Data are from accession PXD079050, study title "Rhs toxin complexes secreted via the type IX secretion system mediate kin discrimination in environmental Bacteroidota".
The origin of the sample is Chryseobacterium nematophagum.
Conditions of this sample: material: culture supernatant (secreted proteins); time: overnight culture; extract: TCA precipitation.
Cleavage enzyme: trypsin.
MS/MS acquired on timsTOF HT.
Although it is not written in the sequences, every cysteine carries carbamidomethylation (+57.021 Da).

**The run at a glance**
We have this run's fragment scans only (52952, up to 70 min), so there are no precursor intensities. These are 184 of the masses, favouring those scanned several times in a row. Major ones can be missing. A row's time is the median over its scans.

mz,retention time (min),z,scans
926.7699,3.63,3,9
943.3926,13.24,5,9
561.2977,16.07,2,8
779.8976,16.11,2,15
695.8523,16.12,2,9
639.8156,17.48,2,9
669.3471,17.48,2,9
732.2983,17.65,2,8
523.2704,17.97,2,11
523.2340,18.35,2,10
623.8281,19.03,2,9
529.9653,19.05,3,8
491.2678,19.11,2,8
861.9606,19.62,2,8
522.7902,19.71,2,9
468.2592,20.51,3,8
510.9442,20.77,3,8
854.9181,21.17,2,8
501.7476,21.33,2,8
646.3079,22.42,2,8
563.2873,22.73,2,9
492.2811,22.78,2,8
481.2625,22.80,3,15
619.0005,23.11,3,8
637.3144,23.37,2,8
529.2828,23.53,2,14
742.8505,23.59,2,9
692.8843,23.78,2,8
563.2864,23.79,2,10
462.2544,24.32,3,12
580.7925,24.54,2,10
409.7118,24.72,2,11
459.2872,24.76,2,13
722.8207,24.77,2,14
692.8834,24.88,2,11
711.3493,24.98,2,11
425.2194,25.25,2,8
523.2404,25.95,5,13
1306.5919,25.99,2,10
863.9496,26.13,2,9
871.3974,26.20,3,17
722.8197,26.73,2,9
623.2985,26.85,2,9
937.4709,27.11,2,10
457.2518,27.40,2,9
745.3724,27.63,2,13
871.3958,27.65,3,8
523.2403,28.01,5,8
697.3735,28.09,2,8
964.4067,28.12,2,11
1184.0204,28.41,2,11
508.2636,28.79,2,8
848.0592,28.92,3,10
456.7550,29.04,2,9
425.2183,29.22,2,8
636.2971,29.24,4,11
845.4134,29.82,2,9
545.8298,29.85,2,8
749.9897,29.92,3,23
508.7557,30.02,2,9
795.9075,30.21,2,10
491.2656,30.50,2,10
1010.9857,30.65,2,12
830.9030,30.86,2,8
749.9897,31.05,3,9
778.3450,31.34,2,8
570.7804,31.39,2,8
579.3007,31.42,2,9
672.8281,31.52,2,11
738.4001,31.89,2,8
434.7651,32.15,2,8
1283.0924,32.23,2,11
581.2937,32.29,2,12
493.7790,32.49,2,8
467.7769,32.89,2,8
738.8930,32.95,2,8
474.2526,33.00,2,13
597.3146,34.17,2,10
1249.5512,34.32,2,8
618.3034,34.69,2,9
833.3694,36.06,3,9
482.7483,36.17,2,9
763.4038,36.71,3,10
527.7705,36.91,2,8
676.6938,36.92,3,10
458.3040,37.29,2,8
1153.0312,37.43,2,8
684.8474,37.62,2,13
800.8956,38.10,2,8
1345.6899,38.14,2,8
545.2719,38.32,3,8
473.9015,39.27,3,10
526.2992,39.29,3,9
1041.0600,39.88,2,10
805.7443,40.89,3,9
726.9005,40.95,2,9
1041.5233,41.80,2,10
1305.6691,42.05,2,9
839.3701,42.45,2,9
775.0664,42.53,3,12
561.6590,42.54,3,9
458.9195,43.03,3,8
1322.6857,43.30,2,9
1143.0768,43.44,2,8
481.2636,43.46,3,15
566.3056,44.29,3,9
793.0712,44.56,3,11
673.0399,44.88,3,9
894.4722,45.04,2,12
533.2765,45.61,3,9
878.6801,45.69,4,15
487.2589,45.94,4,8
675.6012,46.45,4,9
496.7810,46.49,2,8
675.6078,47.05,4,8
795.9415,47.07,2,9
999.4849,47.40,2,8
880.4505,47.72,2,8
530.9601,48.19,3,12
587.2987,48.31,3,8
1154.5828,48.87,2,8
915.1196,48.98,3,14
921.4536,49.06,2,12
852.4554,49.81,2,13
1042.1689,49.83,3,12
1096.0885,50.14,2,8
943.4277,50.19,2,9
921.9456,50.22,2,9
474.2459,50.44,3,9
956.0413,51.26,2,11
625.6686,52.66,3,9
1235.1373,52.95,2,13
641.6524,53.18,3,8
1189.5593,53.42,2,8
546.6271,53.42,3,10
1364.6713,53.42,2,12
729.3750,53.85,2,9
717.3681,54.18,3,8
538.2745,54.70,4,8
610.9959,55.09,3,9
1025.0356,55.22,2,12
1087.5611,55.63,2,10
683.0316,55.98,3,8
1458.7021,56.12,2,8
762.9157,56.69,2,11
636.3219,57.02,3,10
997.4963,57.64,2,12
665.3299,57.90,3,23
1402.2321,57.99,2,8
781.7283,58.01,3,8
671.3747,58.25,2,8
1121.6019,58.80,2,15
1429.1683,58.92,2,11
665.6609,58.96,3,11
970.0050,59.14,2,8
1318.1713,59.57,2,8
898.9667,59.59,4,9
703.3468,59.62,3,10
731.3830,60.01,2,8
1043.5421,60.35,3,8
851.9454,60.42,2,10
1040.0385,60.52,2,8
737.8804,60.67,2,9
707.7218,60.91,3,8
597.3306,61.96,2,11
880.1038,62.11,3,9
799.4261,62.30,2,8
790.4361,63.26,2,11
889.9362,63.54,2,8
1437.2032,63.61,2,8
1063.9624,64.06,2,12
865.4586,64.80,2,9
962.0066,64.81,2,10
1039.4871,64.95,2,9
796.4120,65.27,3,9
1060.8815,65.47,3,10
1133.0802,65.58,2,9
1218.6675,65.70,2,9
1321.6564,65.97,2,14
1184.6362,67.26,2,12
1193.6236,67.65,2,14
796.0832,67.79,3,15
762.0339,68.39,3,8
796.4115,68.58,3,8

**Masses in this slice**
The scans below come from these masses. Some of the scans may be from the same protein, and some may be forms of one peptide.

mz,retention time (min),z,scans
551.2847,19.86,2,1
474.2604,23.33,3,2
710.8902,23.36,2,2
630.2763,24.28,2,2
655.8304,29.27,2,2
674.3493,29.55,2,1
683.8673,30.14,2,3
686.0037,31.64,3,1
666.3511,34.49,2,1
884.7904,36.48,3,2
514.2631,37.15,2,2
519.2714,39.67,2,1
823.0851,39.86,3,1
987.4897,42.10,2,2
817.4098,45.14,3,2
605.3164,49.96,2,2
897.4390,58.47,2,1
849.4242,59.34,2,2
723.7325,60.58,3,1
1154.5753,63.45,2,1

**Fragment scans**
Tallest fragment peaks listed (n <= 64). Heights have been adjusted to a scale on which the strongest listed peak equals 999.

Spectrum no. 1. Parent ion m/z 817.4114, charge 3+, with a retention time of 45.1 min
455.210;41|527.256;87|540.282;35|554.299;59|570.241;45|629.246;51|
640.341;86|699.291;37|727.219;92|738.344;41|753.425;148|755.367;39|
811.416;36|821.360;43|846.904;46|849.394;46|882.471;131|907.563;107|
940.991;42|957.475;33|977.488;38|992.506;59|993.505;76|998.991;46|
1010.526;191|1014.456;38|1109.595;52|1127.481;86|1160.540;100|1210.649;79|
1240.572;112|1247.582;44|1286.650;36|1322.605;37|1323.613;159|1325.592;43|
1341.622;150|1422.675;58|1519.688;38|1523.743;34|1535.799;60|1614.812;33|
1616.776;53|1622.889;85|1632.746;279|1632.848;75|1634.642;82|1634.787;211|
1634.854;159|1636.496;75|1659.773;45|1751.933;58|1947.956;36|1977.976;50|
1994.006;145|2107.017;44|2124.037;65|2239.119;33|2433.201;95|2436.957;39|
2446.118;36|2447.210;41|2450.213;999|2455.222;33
Assignments: b4 455.210 | y4 527.256 | b5 570.241 | y5 640.341 | b6 699.291 | y6 753.425 | b15 2+ 849.394 | y7 882.471 | y16 2+ 940.991 | y8-H2O 992.506 | y8-NH3 993.505 | y8 1010.526 | y9 1109.595 | b10 1127.481 | y10 1210.649 | b11 1240.572 | b12-H2O 1323.613 | b12 1341.622 | b13-H2O 1422.675 | y14 1622.889 | y15 1751.933 | y17-H2O 1977.976 | y18-H2O 2107.017 | parent 2450.213
Likeliest peptide: (pyro)-QTLEDEEGKNITVQEILDQHK
How sure: 0.99
Protein: TlpA family protein disulfide reductase (D1632_17090, A0A3M7L985)

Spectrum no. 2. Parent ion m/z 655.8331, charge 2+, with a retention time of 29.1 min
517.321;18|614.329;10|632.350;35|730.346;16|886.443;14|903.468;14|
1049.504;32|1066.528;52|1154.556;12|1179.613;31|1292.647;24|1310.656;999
Assignments: y4 517.321 | y5 632.350 | y6-NH3 730.346 | y8-NH3 886.443 | y8 903.468 | y9-NH3 1049.504 | y9 1066.528 | y10 1179.613 | parent 1310.656
Likeliest peptide: MIYGVDDVSRR
How sure: 0.99
Protein: Proline-specific endopeptidase (D1632_13865, A0A3M7LB47)

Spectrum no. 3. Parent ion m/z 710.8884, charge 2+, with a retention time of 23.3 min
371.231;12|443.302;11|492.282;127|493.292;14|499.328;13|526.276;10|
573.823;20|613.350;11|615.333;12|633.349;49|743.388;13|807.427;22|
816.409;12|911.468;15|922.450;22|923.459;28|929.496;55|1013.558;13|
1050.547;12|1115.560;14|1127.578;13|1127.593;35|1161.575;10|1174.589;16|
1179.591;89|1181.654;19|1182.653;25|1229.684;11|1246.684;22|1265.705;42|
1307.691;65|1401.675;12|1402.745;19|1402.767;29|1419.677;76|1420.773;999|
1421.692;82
Assignments: b3 371.231 | y4 492.282 | b4 499.328 | b6 743.388 | y7 807.427 | b8-H2O 911.468 | y8 922.450 | b8 929.496 | y9 1050.547 | b10 1127.593 | y10-H2O 1161.575 | y10 1179.591 | y11 1307.691 | parent 1420.773
Likeliest peptide: IKEKDESVPTFK
How sure: 0.99
Protein: Proline-specific endopeptidase (D1632_13865, A0A3M7LB47)

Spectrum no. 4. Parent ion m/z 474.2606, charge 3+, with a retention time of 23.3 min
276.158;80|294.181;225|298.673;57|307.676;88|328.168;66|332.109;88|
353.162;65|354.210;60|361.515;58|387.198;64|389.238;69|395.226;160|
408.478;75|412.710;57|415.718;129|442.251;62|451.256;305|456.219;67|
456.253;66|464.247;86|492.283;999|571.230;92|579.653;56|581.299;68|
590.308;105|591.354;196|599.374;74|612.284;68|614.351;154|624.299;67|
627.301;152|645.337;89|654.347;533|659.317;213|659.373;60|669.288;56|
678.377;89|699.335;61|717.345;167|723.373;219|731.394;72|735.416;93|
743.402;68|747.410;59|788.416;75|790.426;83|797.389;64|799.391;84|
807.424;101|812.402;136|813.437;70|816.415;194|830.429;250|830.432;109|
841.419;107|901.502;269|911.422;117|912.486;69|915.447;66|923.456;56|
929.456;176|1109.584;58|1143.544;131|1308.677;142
Same neutral mass as scan 3, at another charge and at about the same time. Recurring here: that scan's b6, y4 and y7.
Assignments: y2 294.181 | b5-H2O 2+ 298.673 | b5 2+ 307.676 | int DES 332.109 | y3 395.226 | b7 2+ 415.718 | b8-H2O 2+ 456.253 | y4 492.283 | y10-H2O 2+ 581.299 | y10 2+ 590.308 | y5 591.354 | b5 614.351 | y11-H2O 2+ 645.337 | y11 2+ 654.347 | y6 678.377 | b6 743.402 | y7 807.424 | b7-H2O 812.402 | b7 830.429 | b10-H2O 1109.584
Likeliest peptide: IKEKDESVPTFK
How sure: 0.99
Protein: Proline-specific endopeptidase (D1632_13865, A0A3M7LB47)

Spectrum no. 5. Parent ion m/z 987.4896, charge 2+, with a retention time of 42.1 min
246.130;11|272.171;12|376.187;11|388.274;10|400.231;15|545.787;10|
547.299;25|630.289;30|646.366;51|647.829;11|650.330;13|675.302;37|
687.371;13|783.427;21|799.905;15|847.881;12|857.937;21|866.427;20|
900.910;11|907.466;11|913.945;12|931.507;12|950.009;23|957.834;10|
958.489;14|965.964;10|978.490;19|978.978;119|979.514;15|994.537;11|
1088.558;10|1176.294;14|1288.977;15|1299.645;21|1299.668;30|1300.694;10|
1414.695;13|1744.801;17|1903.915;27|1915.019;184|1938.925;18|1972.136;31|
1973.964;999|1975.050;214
Assignments: y2 272.171 | b3 376.187 | y3 400.231 | y4 547.299 | y5 646.366 | y11 2+ 650.330 | b6 675.302 | y6 783.427 | y14 2+ 799.905 | y16 2+ 913.945 | parent-H2O 2+ 978.490 | parent-NH3 2+ 978.978 | y9 1088.558 | y11 1299.668 | parent 1973.964
Likeliest peptide: FLDANNPNGTFHVFQPR
How sure: 0.99
Protein: Proline-specific endopeptidase (D1632_13865, A0A3M7LB47)

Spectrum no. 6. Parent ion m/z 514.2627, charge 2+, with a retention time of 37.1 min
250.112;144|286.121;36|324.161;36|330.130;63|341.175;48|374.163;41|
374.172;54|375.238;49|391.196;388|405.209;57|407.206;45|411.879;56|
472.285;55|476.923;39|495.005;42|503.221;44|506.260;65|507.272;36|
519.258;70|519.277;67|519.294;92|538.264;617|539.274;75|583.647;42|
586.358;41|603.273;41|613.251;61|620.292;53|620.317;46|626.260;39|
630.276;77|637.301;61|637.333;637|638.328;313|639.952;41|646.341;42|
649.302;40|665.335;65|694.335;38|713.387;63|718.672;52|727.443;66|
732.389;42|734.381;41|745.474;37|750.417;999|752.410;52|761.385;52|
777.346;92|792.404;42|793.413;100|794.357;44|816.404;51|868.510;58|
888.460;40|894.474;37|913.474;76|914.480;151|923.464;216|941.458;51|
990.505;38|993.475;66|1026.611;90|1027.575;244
Assignments: y3-NH3 374.163 | b3-NH3 374.172 | b3 391.196 | y4 538.264 | y5-NH3 620.292 | b5-NH3 620.317 | b5 637.333 | y6 750.417 | y7 913.474
Likeliest peptide: NYLVFSER
How sure: 0.98
Protein: Proline-specific endopeptidase (D1632_13865, A0A3M7LB47)

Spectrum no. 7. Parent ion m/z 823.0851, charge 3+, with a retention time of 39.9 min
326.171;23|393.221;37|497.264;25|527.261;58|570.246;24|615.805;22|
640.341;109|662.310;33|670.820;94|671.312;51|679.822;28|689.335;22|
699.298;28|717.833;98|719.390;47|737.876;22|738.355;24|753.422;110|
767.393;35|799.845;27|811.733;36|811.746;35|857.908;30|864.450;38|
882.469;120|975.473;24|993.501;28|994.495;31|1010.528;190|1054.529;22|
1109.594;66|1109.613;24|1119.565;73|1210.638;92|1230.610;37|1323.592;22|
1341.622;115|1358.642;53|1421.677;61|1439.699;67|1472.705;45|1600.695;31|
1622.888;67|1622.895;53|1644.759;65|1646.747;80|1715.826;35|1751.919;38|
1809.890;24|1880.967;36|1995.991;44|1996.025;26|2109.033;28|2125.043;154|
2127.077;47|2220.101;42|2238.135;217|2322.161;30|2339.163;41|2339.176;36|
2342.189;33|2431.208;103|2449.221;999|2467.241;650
Relative to scan 1, the neutral mass is about 17.02 Da heavier. Recurring here: scan 1's y5, y6, y7, y8, y9, y10, y14 and y15. Moved by the same mass, divided by the ion's charge: that scan's b12 to 1358.642, b15 2+ to 857.908.
Assignments: b3-NH3 326.171 | y4 527.261 | b5-NH3 570.246 | y5 640.341 | b12-H2O 2+ 670.820 | b12-NH3 2+ 671.312 | b12 2+ 679.822 | y12 2+ 719.390 | y6 753.422 | b15 2+ 857.908 | y7-H2O 864.450 | y7 882.469 | y8-NH3 993.501 | y8 1010.528 | y9 1109.594 | y19 2+ 1119.565 | y10 1210.638 | b12-NH3 1341.622 | b12 1358.642 | b13-H2O 1439.699 | y14 1622.888 | y15 1751.919 | b16-H2O 1809.890 | y16 1880.967 | y17 1995.991 | y18 2125.043 | y19-H2O 2220.101 | y19 2238.135 | y20-NH3 2322.161 | y20 2339.176 | parent 2467.241
Likeliest peptide: QTLEDEEGKNITVQEILDQHK
How sure: 0.99
Protein: TlpA family protein disulfide reductase (D1632_17090, A0A3M7L985)

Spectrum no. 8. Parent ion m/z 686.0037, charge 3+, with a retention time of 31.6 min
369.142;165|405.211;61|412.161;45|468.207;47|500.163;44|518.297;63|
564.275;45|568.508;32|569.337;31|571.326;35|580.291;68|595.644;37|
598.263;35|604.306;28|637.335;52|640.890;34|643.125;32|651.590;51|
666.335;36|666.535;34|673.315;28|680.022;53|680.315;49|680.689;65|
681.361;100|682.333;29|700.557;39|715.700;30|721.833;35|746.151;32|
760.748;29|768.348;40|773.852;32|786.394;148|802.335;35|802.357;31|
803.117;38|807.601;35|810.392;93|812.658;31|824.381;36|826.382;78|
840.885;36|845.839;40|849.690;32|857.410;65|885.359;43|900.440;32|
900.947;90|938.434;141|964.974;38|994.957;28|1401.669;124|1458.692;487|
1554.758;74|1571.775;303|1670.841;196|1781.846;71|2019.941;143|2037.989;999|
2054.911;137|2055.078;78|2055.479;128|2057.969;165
Assignments: b3-NH3 369.142 | y3 405.211 | b4-NH3 468.207 | y4 518.297 | b6-H2O 637.335 | y5 681.361 | y13 2+ 786.394 | y6 810.392 | b8-H2O 857.410 | y15 2+ 900.440 | y11 1401.669 | y12 1458.692 | y13-NH3 1554.758 | y13 1571.775 | y14 1670.841
Likeliest peptide: QQEVLGGYNKEEYITER
How sure: 0.99
Protein: Proline-specific endopeptidase (D1632_13865, A0A3M7LB47)

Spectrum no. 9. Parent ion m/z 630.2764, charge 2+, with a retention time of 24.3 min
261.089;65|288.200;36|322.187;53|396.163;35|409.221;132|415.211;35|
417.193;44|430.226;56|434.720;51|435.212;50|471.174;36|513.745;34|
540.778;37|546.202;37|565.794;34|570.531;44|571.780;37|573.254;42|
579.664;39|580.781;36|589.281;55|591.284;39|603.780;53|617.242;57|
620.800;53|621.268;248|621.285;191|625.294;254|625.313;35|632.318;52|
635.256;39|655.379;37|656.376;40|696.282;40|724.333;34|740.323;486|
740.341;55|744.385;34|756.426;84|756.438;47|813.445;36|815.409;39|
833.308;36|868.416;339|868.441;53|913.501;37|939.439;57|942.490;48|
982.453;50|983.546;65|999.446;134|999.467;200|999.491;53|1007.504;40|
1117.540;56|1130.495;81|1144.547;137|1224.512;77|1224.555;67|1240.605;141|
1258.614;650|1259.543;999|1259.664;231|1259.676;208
Assignments: b2 261.089 | y2 322.187 | y3 409.221 | y7 2+ 434.720 | b5-H2O 617.242 | parent-H2O 2+ 621.268 | y5 625.294 | b5 635.256 | y6 740.323 | b7-H2O 833.308 | y7 868.416 | y8 999.446 | y9 1130.495 | parent 1259.543
Likeliest peptide: EMMKDTDSFR
How sure: 0.99
Protein: Proline-specific endopeptidase (D1632_13865, A0A3M7LB47)

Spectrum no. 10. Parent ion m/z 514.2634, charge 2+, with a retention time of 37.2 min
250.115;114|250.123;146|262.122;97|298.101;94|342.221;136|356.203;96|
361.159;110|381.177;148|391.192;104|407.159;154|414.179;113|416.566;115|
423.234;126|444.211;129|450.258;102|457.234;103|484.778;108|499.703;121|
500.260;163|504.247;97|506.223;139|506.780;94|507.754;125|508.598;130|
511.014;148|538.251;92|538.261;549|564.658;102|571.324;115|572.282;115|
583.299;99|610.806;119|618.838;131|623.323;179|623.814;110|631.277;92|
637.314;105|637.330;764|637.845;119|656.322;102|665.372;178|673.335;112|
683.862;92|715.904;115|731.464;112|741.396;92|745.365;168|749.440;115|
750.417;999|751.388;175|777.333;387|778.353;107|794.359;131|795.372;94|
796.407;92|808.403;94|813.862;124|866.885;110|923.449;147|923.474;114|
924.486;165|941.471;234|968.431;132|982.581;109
Same precursor as scan 6 and at about the same time. The peaks in common include that scan's b3, b5, y4 and y6.
Assignments: a2 250.115 | b3 391.192 | y7 2+ 457.234 | y4 538.261 | b5 637.330 | y6 750.417
Likeliest peptide: NYLVFSER
How sure: 0.98
Protein: Proline-specific endopeptidase (D1632_13865, A0A3M7LB47)

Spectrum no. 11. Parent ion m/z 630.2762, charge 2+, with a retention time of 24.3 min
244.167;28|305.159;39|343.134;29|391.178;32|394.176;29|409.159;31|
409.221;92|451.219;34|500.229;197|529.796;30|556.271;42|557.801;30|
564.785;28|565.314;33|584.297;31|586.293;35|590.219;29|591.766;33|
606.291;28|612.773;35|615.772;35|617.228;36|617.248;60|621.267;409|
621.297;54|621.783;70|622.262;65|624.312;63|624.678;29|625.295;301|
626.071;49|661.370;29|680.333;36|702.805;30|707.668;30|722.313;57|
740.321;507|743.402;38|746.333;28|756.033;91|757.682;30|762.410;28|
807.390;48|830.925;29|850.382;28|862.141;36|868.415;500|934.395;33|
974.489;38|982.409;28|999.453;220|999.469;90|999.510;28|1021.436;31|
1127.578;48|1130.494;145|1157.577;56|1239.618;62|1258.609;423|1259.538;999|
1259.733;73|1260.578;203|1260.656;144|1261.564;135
Same precursor as scan 9 and at about the same time. Shared peaks include scan 9's y3, y5, y6, y7, y8 and y9.
Assignments: y2-NH3 305.159 | y3 409.221 | y8 2+ 500.229 | b5-H2O 617.248 | parent-H2O 2+ 621.267 | y5 625.295 | y6-H2O 722.313 | y6 740.321 | y7 868.415 | y8 999.453 | y9 1130.494 | parent 1259.538
Likeliest peptide: EMMKDTDSFR
How sure: 0.99
Protein: Proline-specific endopeptidase (D1632_13865, A0A3M7LB47)

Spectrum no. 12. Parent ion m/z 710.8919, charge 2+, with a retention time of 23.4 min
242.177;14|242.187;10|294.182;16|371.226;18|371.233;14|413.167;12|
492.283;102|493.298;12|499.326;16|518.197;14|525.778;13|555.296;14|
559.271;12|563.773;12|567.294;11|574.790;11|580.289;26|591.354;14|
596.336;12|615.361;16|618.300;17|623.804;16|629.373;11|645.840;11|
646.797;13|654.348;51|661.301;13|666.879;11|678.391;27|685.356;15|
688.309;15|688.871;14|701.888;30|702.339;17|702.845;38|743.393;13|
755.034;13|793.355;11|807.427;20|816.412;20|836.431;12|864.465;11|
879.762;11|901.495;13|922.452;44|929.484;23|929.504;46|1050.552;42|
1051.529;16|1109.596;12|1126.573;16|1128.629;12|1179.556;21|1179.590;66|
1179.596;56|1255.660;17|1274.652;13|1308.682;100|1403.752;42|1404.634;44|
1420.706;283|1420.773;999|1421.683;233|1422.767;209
Same precursor as scan 3 and at about the same time. Shared peaks include scan 3's b4, b6, b8, y4, y7, y8, y9 and y10.
Assignments: b2 242.187 | y2 294.182 | b3 371.226 | y4 492.283 | b4 499.326 | y9 2+ 525.778 | b10-H2O 2+ 555.296 | y5 591.354 | b5-H2O 596.336 | y11-NH3 2+ 645.840 | y11 2+ 654.348 | y6 678.391 | parent-H2O 2+ 701.888 | b6 743.393 | y7 807.427 | a8 901.495 | y8 922.452 | b8 929.484 | y9 1050.552 | b10-H2O 1109.596 | y10 1179.590 | b11 1274.652 | parent 1420.773
Likeliest peptide: IKEKDESVPTFK
How sure: 0.99
Protein: Proline-specific endopeptidase (D1632_13865, A0A3M7LB47)

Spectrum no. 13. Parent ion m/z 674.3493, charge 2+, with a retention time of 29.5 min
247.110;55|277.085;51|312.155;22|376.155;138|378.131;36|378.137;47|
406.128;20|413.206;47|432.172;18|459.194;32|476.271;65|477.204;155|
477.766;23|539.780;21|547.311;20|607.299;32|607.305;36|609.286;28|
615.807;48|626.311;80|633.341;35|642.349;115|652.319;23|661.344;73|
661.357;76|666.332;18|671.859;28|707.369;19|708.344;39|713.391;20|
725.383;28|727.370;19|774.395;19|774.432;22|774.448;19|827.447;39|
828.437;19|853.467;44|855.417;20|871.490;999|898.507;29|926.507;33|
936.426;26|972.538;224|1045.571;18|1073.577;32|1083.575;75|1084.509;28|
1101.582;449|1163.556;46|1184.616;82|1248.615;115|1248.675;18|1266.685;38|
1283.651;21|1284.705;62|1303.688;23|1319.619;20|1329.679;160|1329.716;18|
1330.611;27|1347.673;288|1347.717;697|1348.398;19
Assignments: b2 247.110 | int M(ox)E 277.085 | b3-CH4SO 312.155 | b3 376.155 | int M(ox)ET 378.131 | b4-CH4SO 413.206 | b4-H2O 459.194 | y4 476.271 | b4 477.204 | y9-H2O 2+ 477.766 | y5 547.311 | y11-H2O 2+ 615.807 | parent-CH4SO 2+ 642.349 | y6 661.357 | y7 774.432 | y8 871.490 | y9 972.538 | y10-H2O 1083.575 | b10-H2O 1084.509 | y10 1101.582 | y11-CH4SO 1184.616 | y11 1248.615
Likeliest peptide: VM(ox)ETPLNATEVK
How sure: 0.99
Protein: Proline-specific endopeptidase (D1632_13865, A0A3M7LB47)

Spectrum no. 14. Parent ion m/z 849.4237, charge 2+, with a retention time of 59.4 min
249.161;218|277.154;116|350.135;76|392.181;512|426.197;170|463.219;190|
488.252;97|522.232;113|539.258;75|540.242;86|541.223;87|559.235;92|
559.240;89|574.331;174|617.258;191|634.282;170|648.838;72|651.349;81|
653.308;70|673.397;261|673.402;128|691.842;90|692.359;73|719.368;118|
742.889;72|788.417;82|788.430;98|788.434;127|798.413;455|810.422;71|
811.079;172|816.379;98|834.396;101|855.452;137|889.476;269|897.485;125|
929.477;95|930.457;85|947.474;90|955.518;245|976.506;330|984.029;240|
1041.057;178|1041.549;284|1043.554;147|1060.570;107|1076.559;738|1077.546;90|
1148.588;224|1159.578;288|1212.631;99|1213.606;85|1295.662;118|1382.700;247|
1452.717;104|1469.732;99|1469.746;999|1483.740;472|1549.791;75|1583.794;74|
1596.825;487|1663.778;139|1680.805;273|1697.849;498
Assignments: b5-NH3 522.232 | b5 539.258 | y5 651.349 | y6 798.413 | y7 897.485 | y9 1159.578 | y12-NH3 1452.717 | y12 1469.746 | y13 1583.794
Likeliest peptide: NNPNVDFVFFSLER
How sure: 0.90
Protein: TlpA family protein disulfide reductase (D1632_17090, A0A3M7L985)
Another precursor seems to contribute: IYDANGLSLLTSFATSTDVAEAKR [z=3] - b2 277.154 | b3 392.181 | b4 463.219 | y5 574.331 | b6 634.282 | y6 673.402 | y7 788.430 | b8 834.396 | y8 889.476 | y9 976.506 | b10 1060.570 | y11 1148.588 | y12 1295.662 | y13 1382.700 | y14 1483.740 | y15 1596.825

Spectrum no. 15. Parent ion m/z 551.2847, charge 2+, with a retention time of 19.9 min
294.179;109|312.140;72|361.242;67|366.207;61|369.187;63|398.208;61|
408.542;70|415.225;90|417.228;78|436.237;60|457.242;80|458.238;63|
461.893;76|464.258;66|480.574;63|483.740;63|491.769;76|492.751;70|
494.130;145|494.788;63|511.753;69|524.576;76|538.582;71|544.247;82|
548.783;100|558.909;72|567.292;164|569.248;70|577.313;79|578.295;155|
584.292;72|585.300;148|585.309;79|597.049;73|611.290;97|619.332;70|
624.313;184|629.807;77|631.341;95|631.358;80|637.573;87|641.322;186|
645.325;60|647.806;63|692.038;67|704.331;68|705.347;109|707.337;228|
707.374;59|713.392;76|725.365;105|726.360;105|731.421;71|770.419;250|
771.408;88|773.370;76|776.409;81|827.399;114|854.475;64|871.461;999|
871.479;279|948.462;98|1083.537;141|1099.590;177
Assignments: y2 294.179 | int TGKQ 415.225 | y7 2+ 436.237 | y3 457.242 | y4-H2O 567.292 | y4 585.300 | b6 645.325 | y5 713.392 | y6 770.419 | y7 871.461
Likeliest peptide: TETGKQYFK
How sure: 0.99
Protein: Proline-specific endopeptidase (D1632_13865, A0A3M7LB47)

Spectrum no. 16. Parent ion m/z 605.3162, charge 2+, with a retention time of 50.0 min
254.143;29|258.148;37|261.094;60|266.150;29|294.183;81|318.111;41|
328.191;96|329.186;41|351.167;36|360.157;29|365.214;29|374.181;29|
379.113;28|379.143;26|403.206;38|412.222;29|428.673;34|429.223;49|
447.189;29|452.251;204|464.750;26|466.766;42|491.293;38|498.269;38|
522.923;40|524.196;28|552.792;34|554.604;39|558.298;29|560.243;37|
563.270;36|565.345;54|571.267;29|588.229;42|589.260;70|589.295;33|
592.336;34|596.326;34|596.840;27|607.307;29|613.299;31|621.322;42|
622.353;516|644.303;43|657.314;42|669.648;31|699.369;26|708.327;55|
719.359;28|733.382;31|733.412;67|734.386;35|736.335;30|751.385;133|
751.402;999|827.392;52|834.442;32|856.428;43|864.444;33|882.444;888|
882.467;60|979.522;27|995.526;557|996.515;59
Assignments: int GIS 258.148 | int ME 261.094 | y2 294.183 | int MEG 318.111 | b3 328.191 | int GISA 329.186 | y3 365.214 | y4 452.251 | y9 2+ 498.269 | y5 565.345 | y6 622.353 | y7-H2O 733.382 | y7-NH3 734.386 | y7 751.402 | b8-H2O 827.392 | y8-H2O 864.444 | y8 882.444 | y9 995.526
Likeliest peptide: DVLMEGISAFK
How sure: 0.99
Protein: Proline-specific endopeptidase (D1632_13865, A0A3M7LB47)

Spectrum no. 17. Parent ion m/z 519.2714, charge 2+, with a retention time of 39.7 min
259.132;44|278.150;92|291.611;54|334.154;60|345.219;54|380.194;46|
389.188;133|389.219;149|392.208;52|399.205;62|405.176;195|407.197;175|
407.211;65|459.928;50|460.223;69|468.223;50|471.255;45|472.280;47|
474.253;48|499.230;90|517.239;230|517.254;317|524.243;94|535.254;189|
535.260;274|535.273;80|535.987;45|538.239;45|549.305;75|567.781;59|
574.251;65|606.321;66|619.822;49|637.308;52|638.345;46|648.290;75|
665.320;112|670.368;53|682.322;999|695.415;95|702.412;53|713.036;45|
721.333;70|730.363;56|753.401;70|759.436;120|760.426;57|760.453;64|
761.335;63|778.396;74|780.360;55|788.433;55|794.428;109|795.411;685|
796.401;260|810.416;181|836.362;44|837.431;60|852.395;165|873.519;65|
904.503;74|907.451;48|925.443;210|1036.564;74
Assignments: y2 278.150 | y3-H2O 389.188 | int LFQ 389.219 | int FQE 405.176 | y3 407.197 | y4-H2O 517.239 | y4 535.254 | y5 682.322 | y6 795.411
Likeliest peptide: EILFQEMK
How sure: 0.99
Protein: Proline-specific endopeptidase (D1632_13865, A0A3M7LB47)
Another precursor seems to contribute: IDGFGSMALK [z=2] - y5 549.305 | y7 753.401 | y8 810.416 | y9 925.443

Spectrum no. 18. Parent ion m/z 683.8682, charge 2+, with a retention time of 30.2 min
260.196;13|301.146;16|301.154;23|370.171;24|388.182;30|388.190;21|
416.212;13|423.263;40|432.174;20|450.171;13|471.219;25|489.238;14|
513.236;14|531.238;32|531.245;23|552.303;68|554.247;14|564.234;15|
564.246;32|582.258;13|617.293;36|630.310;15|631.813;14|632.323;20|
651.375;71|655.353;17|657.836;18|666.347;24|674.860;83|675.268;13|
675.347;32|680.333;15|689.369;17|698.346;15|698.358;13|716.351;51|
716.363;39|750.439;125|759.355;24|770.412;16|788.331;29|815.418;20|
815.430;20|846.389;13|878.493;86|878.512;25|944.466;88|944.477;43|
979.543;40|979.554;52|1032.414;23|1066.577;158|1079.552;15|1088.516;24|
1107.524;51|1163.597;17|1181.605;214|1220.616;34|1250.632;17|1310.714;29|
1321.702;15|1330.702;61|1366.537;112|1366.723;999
Assignments: y2 260.196 | b3 301.154 | b4-H2O 370.171 | b4 388.182 | int STQV 416.212 | y3 423.263 | int DSTQ 432.174 | b5-H2O 471.219 | b5 489.238 | y4 552.303 | b6 617.293 | y5 651.375 | y11 2+ 655.353 | parent-H2O 2+ 674.860 | parent-NH3 2+ 675.347 | b7-H2O 698.346 | b7 716.363 | y6 750.439 | b8 815.430 | y7 878.493 | b9 944.466 | y8 979.543 | y9 1066.577 | b10 1107.524 | y10-H2O 1163.597 | y10 1181.605 | b11 1220.616 | parent 1366.723
Likeliest peptide: GKDSTQVVEYLK
How sure: 0.99
Protein: Proline-specific endopeptidase (D1632_13865, A0A3M7LB47)

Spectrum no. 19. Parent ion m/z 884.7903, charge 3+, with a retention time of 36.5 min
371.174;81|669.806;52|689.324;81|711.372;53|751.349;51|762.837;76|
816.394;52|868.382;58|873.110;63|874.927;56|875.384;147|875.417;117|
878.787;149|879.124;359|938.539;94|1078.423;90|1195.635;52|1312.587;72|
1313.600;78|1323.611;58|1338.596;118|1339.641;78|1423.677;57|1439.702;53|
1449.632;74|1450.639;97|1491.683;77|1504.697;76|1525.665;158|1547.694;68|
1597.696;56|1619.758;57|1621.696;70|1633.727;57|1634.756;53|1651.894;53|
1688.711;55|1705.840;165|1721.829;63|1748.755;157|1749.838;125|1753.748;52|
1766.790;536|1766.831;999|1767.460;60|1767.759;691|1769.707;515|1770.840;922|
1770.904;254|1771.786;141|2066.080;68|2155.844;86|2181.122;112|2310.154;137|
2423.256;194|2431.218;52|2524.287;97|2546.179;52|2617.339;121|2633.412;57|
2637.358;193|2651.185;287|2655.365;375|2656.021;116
Compared with scan 7, the neutral mass is about 185.12 Da heavier. Shifted by that mass: that scan's y6 to 938.539 (y8 here), y8 to 1195.635 (y10 here), y16 to 2066.080 (y18 here), y17 to 2181.122 (y19 here), y18 to 2310.154 (y20 here).
Assignments: parent-H2O 3+ 878.787 | parent-NH3 3+ 879.124 | y8 938.539 | y10 1195.635 | b13-H2O 1439.702 | y18 2066.080 | y19 2181.122 | y20 2310.154 | y21 2423.256 | b21-H2O 2431.218 | y22 2524.287
Likeliest peptide: QTLEDEEGKNITVQEILDQHKGK
How sure: 0.90
Protein: TlpA family protein disulfide reductase (D1632_17090, A0A3M7L985)

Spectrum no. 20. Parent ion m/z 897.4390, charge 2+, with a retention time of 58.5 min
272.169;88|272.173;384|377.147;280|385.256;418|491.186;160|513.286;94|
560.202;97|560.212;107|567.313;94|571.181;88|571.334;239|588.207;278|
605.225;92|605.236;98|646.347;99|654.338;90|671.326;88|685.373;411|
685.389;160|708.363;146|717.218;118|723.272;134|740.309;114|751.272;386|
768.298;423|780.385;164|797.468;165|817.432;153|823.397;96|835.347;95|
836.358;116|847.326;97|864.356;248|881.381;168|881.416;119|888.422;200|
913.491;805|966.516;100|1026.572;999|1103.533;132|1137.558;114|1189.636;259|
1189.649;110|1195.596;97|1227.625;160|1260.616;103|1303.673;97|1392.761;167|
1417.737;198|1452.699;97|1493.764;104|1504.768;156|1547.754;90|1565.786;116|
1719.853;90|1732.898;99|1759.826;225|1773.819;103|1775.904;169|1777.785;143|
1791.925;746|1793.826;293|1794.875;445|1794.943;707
Assignments: y2 272.173 | b3 377.147 | y3 385.256 | b4 491.186 | y4 571.334 | b5-NH3 588.207 | b5 605.236 | y5 685.373 | b6-NH3 751.272 | b6 768.298 | b7-NH3 864.356 | b7 881.381 | parent-H2O 2+ 888.422 | y7 913.491 | y8 1026.572 | y9 1189.636 | y10 1303.673 | y11 1417.737 | y12-NH3 1547.754
Likeliest peptide: NDFNNYIDLNWIPR
How sure: 0.99
Protein: TlpA family protein disulfide reductase (D1632_17090, A0A3M7L985)

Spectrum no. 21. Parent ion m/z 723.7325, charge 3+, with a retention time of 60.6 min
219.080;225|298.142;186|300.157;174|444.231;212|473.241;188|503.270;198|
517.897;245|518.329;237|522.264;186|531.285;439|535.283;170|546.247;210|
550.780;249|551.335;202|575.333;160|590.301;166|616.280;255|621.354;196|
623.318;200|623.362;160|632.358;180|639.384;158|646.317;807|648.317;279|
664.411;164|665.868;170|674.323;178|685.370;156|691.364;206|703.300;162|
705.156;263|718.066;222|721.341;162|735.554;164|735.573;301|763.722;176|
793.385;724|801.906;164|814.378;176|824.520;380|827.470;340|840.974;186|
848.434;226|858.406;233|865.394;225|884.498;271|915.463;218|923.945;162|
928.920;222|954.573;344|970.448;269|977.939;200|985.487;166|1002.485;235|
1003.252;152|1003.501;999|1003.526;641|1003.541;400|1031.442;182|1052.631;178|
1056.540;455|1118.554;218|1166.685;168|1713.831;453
Assignments: int ALD 300.157 | int PLFD 473.241 | y4 531.285 | y9-NH3 2+ 550.780 | b11-NH3 2+ 575.333 | b12-H2O 2+ 623.362 | b12 2+ 632.358 | y5 646.317 | parent-NH3 3+ 718.066 | y6 793.385 | b8 824.520 | y8 1003.526 | b10 1052.631 | b11 1166.685
Likeliest peptide: KLLALDVAEVNPLFDIQDR
How sure: 0.90
Protein: Formimidoylglutamase (hutG, A0A3M7L9D3)

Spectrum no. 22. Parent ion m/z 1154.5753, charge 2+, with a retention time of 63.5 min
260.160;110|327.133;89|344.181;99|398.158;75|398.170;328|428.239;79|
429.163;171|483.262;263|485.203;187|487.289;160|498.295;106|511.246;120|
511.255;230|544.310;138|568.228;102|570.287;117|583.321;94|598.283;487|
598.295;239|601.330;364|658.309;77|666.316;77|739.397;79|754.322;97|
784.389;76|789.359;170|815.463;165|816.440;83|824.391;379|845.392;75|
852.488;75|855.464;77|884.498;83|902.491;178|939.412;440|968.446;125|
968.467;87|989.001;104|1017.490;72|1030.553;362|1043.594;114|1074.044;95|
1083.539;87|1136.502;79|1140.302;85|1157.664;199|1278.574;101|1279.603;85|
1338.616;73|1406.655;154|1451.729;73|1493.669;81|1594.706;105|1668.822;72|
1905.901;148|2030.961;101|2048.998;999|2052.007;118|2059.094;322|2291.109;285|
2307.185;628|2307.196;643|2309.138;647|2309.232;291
Assignments: y2 260.160 | b2 327.133 | b3 398.170 | int SPED 429.163 | a4 483.262 | y4 487.289 | b4 511.255 | int PEDPE 568.228 | b5 598.283 | y5 601.330 | y7 815.463 | b7 824.391 | y8-H2O 884.498 | y8 902.491 | b8 939.412 | y9 1030.553 | b11 1278.574 | b12 1406.655 | b13 1493.669 | b14 1594.706 | b18-H2O 2030.961 | b18 2048.998
Likeliest peptide: YYAISPEDPEIQSTINNLLQ
How sure: 0.99
Protein: TlpA family protein disulfide reductase (D1632_17090, A0A3M7L985)

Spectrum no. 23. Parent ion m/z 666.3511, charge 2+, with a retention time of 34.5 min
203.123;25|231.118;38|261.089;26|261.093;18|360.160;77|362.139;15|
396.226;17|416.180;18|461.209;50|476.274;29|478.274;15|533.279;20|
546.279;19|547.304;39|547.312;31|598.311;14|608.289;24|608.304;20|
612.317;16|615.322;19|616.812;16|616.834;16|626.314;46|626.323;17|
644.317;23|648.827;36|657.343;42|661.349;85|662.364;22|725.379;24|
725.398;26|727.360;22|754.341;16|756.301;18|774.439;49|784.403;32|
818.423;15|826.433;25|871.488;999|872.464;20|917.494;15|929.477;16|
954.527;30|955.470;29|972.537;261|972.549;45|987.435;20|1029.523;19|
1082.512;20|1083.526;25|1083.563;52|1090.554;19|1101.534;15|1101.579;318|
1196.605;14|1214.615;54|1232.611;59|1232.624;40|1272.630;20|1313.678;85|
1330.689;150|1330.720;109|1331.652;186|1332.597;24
Against scan 13, this peptide measures about 16.00 Da lighter. Shared peaks include scan 13's y4, y5, y6, y7, y8, y9 and y10. Shifted by that mass: that scan's b2 to 231.118, b3 to 360.160, b4 to 461.209, y11 to 1232.624.
Assignments: a2 203.123 | b2 231.118 | int ME 261.093 | b3 360.160 | int MET 362.139 | int PLNA 396.226 | int NATE 416.180 | b4 461.209 | y4 476.274 | y5 547.312 | y11-NH3 2+ 608.304 | y11 2+ 616.812 | int PLNATE 626.314 | y6-NH3 644.317 | parent-H2O 2+ 657.343 | y6 661.349 | y7 774.439 | y8 871.488 | y9-H2O 954.527 | y9 972.537 | y10-H2O 1083.563 | y10 1101.579 | y11-H2O 1214.615 | y11 1232.624
Likeliest peptide: VMETPLNATEVK
How sure: 0.99
Protein: Proline-specific endopeptidase (D1632_13865, A0A3M7LB47)

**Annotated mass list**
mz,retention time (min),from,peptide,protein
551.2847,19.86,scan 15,TETGKQYFK,Proline-specific endopeptidase (A0A3M7LB47)
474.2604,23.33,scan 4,IKEKDESVPTFK,Proline-specific endopeptidase (A0A3M7LB47)
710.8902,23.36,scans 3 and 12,IKEKDESVPTFK,Proline-specific endopeptidase (A0A3M7LB47)
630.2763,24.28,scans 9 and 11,EMMKDTDSFR,Proline-specific endopeptidase (A0A3M7LB47)
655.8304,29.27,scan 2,MIYGVDDVSRR,Proline-specific endopeptidase (A0A3M7LB47)
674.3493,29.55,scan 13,VM(ox)ETPLNATEVK,Proline-specific endopeptidase (A0A3M7LB47)
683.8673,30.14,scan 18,GKDSTQVVEYLK,Proline-specific endopeptidase (A0A3M7LB47)
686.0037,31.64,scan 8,QQEVLGGYNKEEYITER,Proline-specific endopeptidase (A0A3M7LB47)
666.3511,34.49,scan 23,VMETPLNATEVK,Proline-specific endopeptidase (A0A3M7LB47)
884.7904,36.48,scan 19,QTLEDEEGKNITVQEILDQHKGK,TlpA family protein disulfide reductase (A0A3M7L985)
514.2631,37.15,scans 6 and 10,NYLVFSER,Proline-specific endopeptidase (A0A3M7LB47)
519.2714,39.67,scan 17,EILFQEMK,Proline-specific endopeptidase (A0A3M7LB47)
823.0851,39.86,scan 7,QTLEDEEGKNITVQEILDQHK,TlpA family protein disulfide reductase (A0A3M7L985)
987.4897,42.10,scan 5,FLDANNPNGTFHVFQPR,Proline-specific endopeptidase (A0A3M7LB47)
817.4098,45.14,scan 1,(pyro)-QTLEDEEGKNITVQEILDQHK,TlpA family protein disulfide reductase (A0A3M7L985)
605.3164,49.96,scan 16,DVLMEGISAFK,Proline-specific endopeptidase (A0A3M7LB47)
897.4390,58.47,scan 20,NDFNNYIDLNWIPR,TlpA family protein disulfide reductase (A0A3M7L985)
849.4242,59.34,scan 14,NNPNVDFVFFSLER,TlpA family protein disulfide reductase (A0A3M7L985)
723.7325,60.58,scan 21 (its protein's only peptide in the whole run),KLLALDVAEVNPLFDIQDR,hutG (rests on one peptide)
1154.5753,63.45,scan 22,YYAISPEDPEIQSTINNLLQ,TlpA family protein disulfide reductase (A0A3M7L985)

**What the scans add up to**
- Scans 1, 7, 14, 19, 20 and 22: 5 peptides of TlpA family protein disulfide reductase (D1632_17090, A0A3M7L985). These scans cover residues 36-58, 85-98, 126-139 and 152-171 of its 171 residues.
- Scans 2, 3, 4, 5, 6, 8, 9, 10, 11, 12, 13, 15, 16, 17, 18 and 23: 11 peptides of Proline-specific endopeptidase (D1632_13865, A0A3M7LB47). These scans cover residues 57-68, 76-93, 96-107, 116-124, 166-176, 276-292, 320-331, 342-360 and 430-446 of its 708 residues.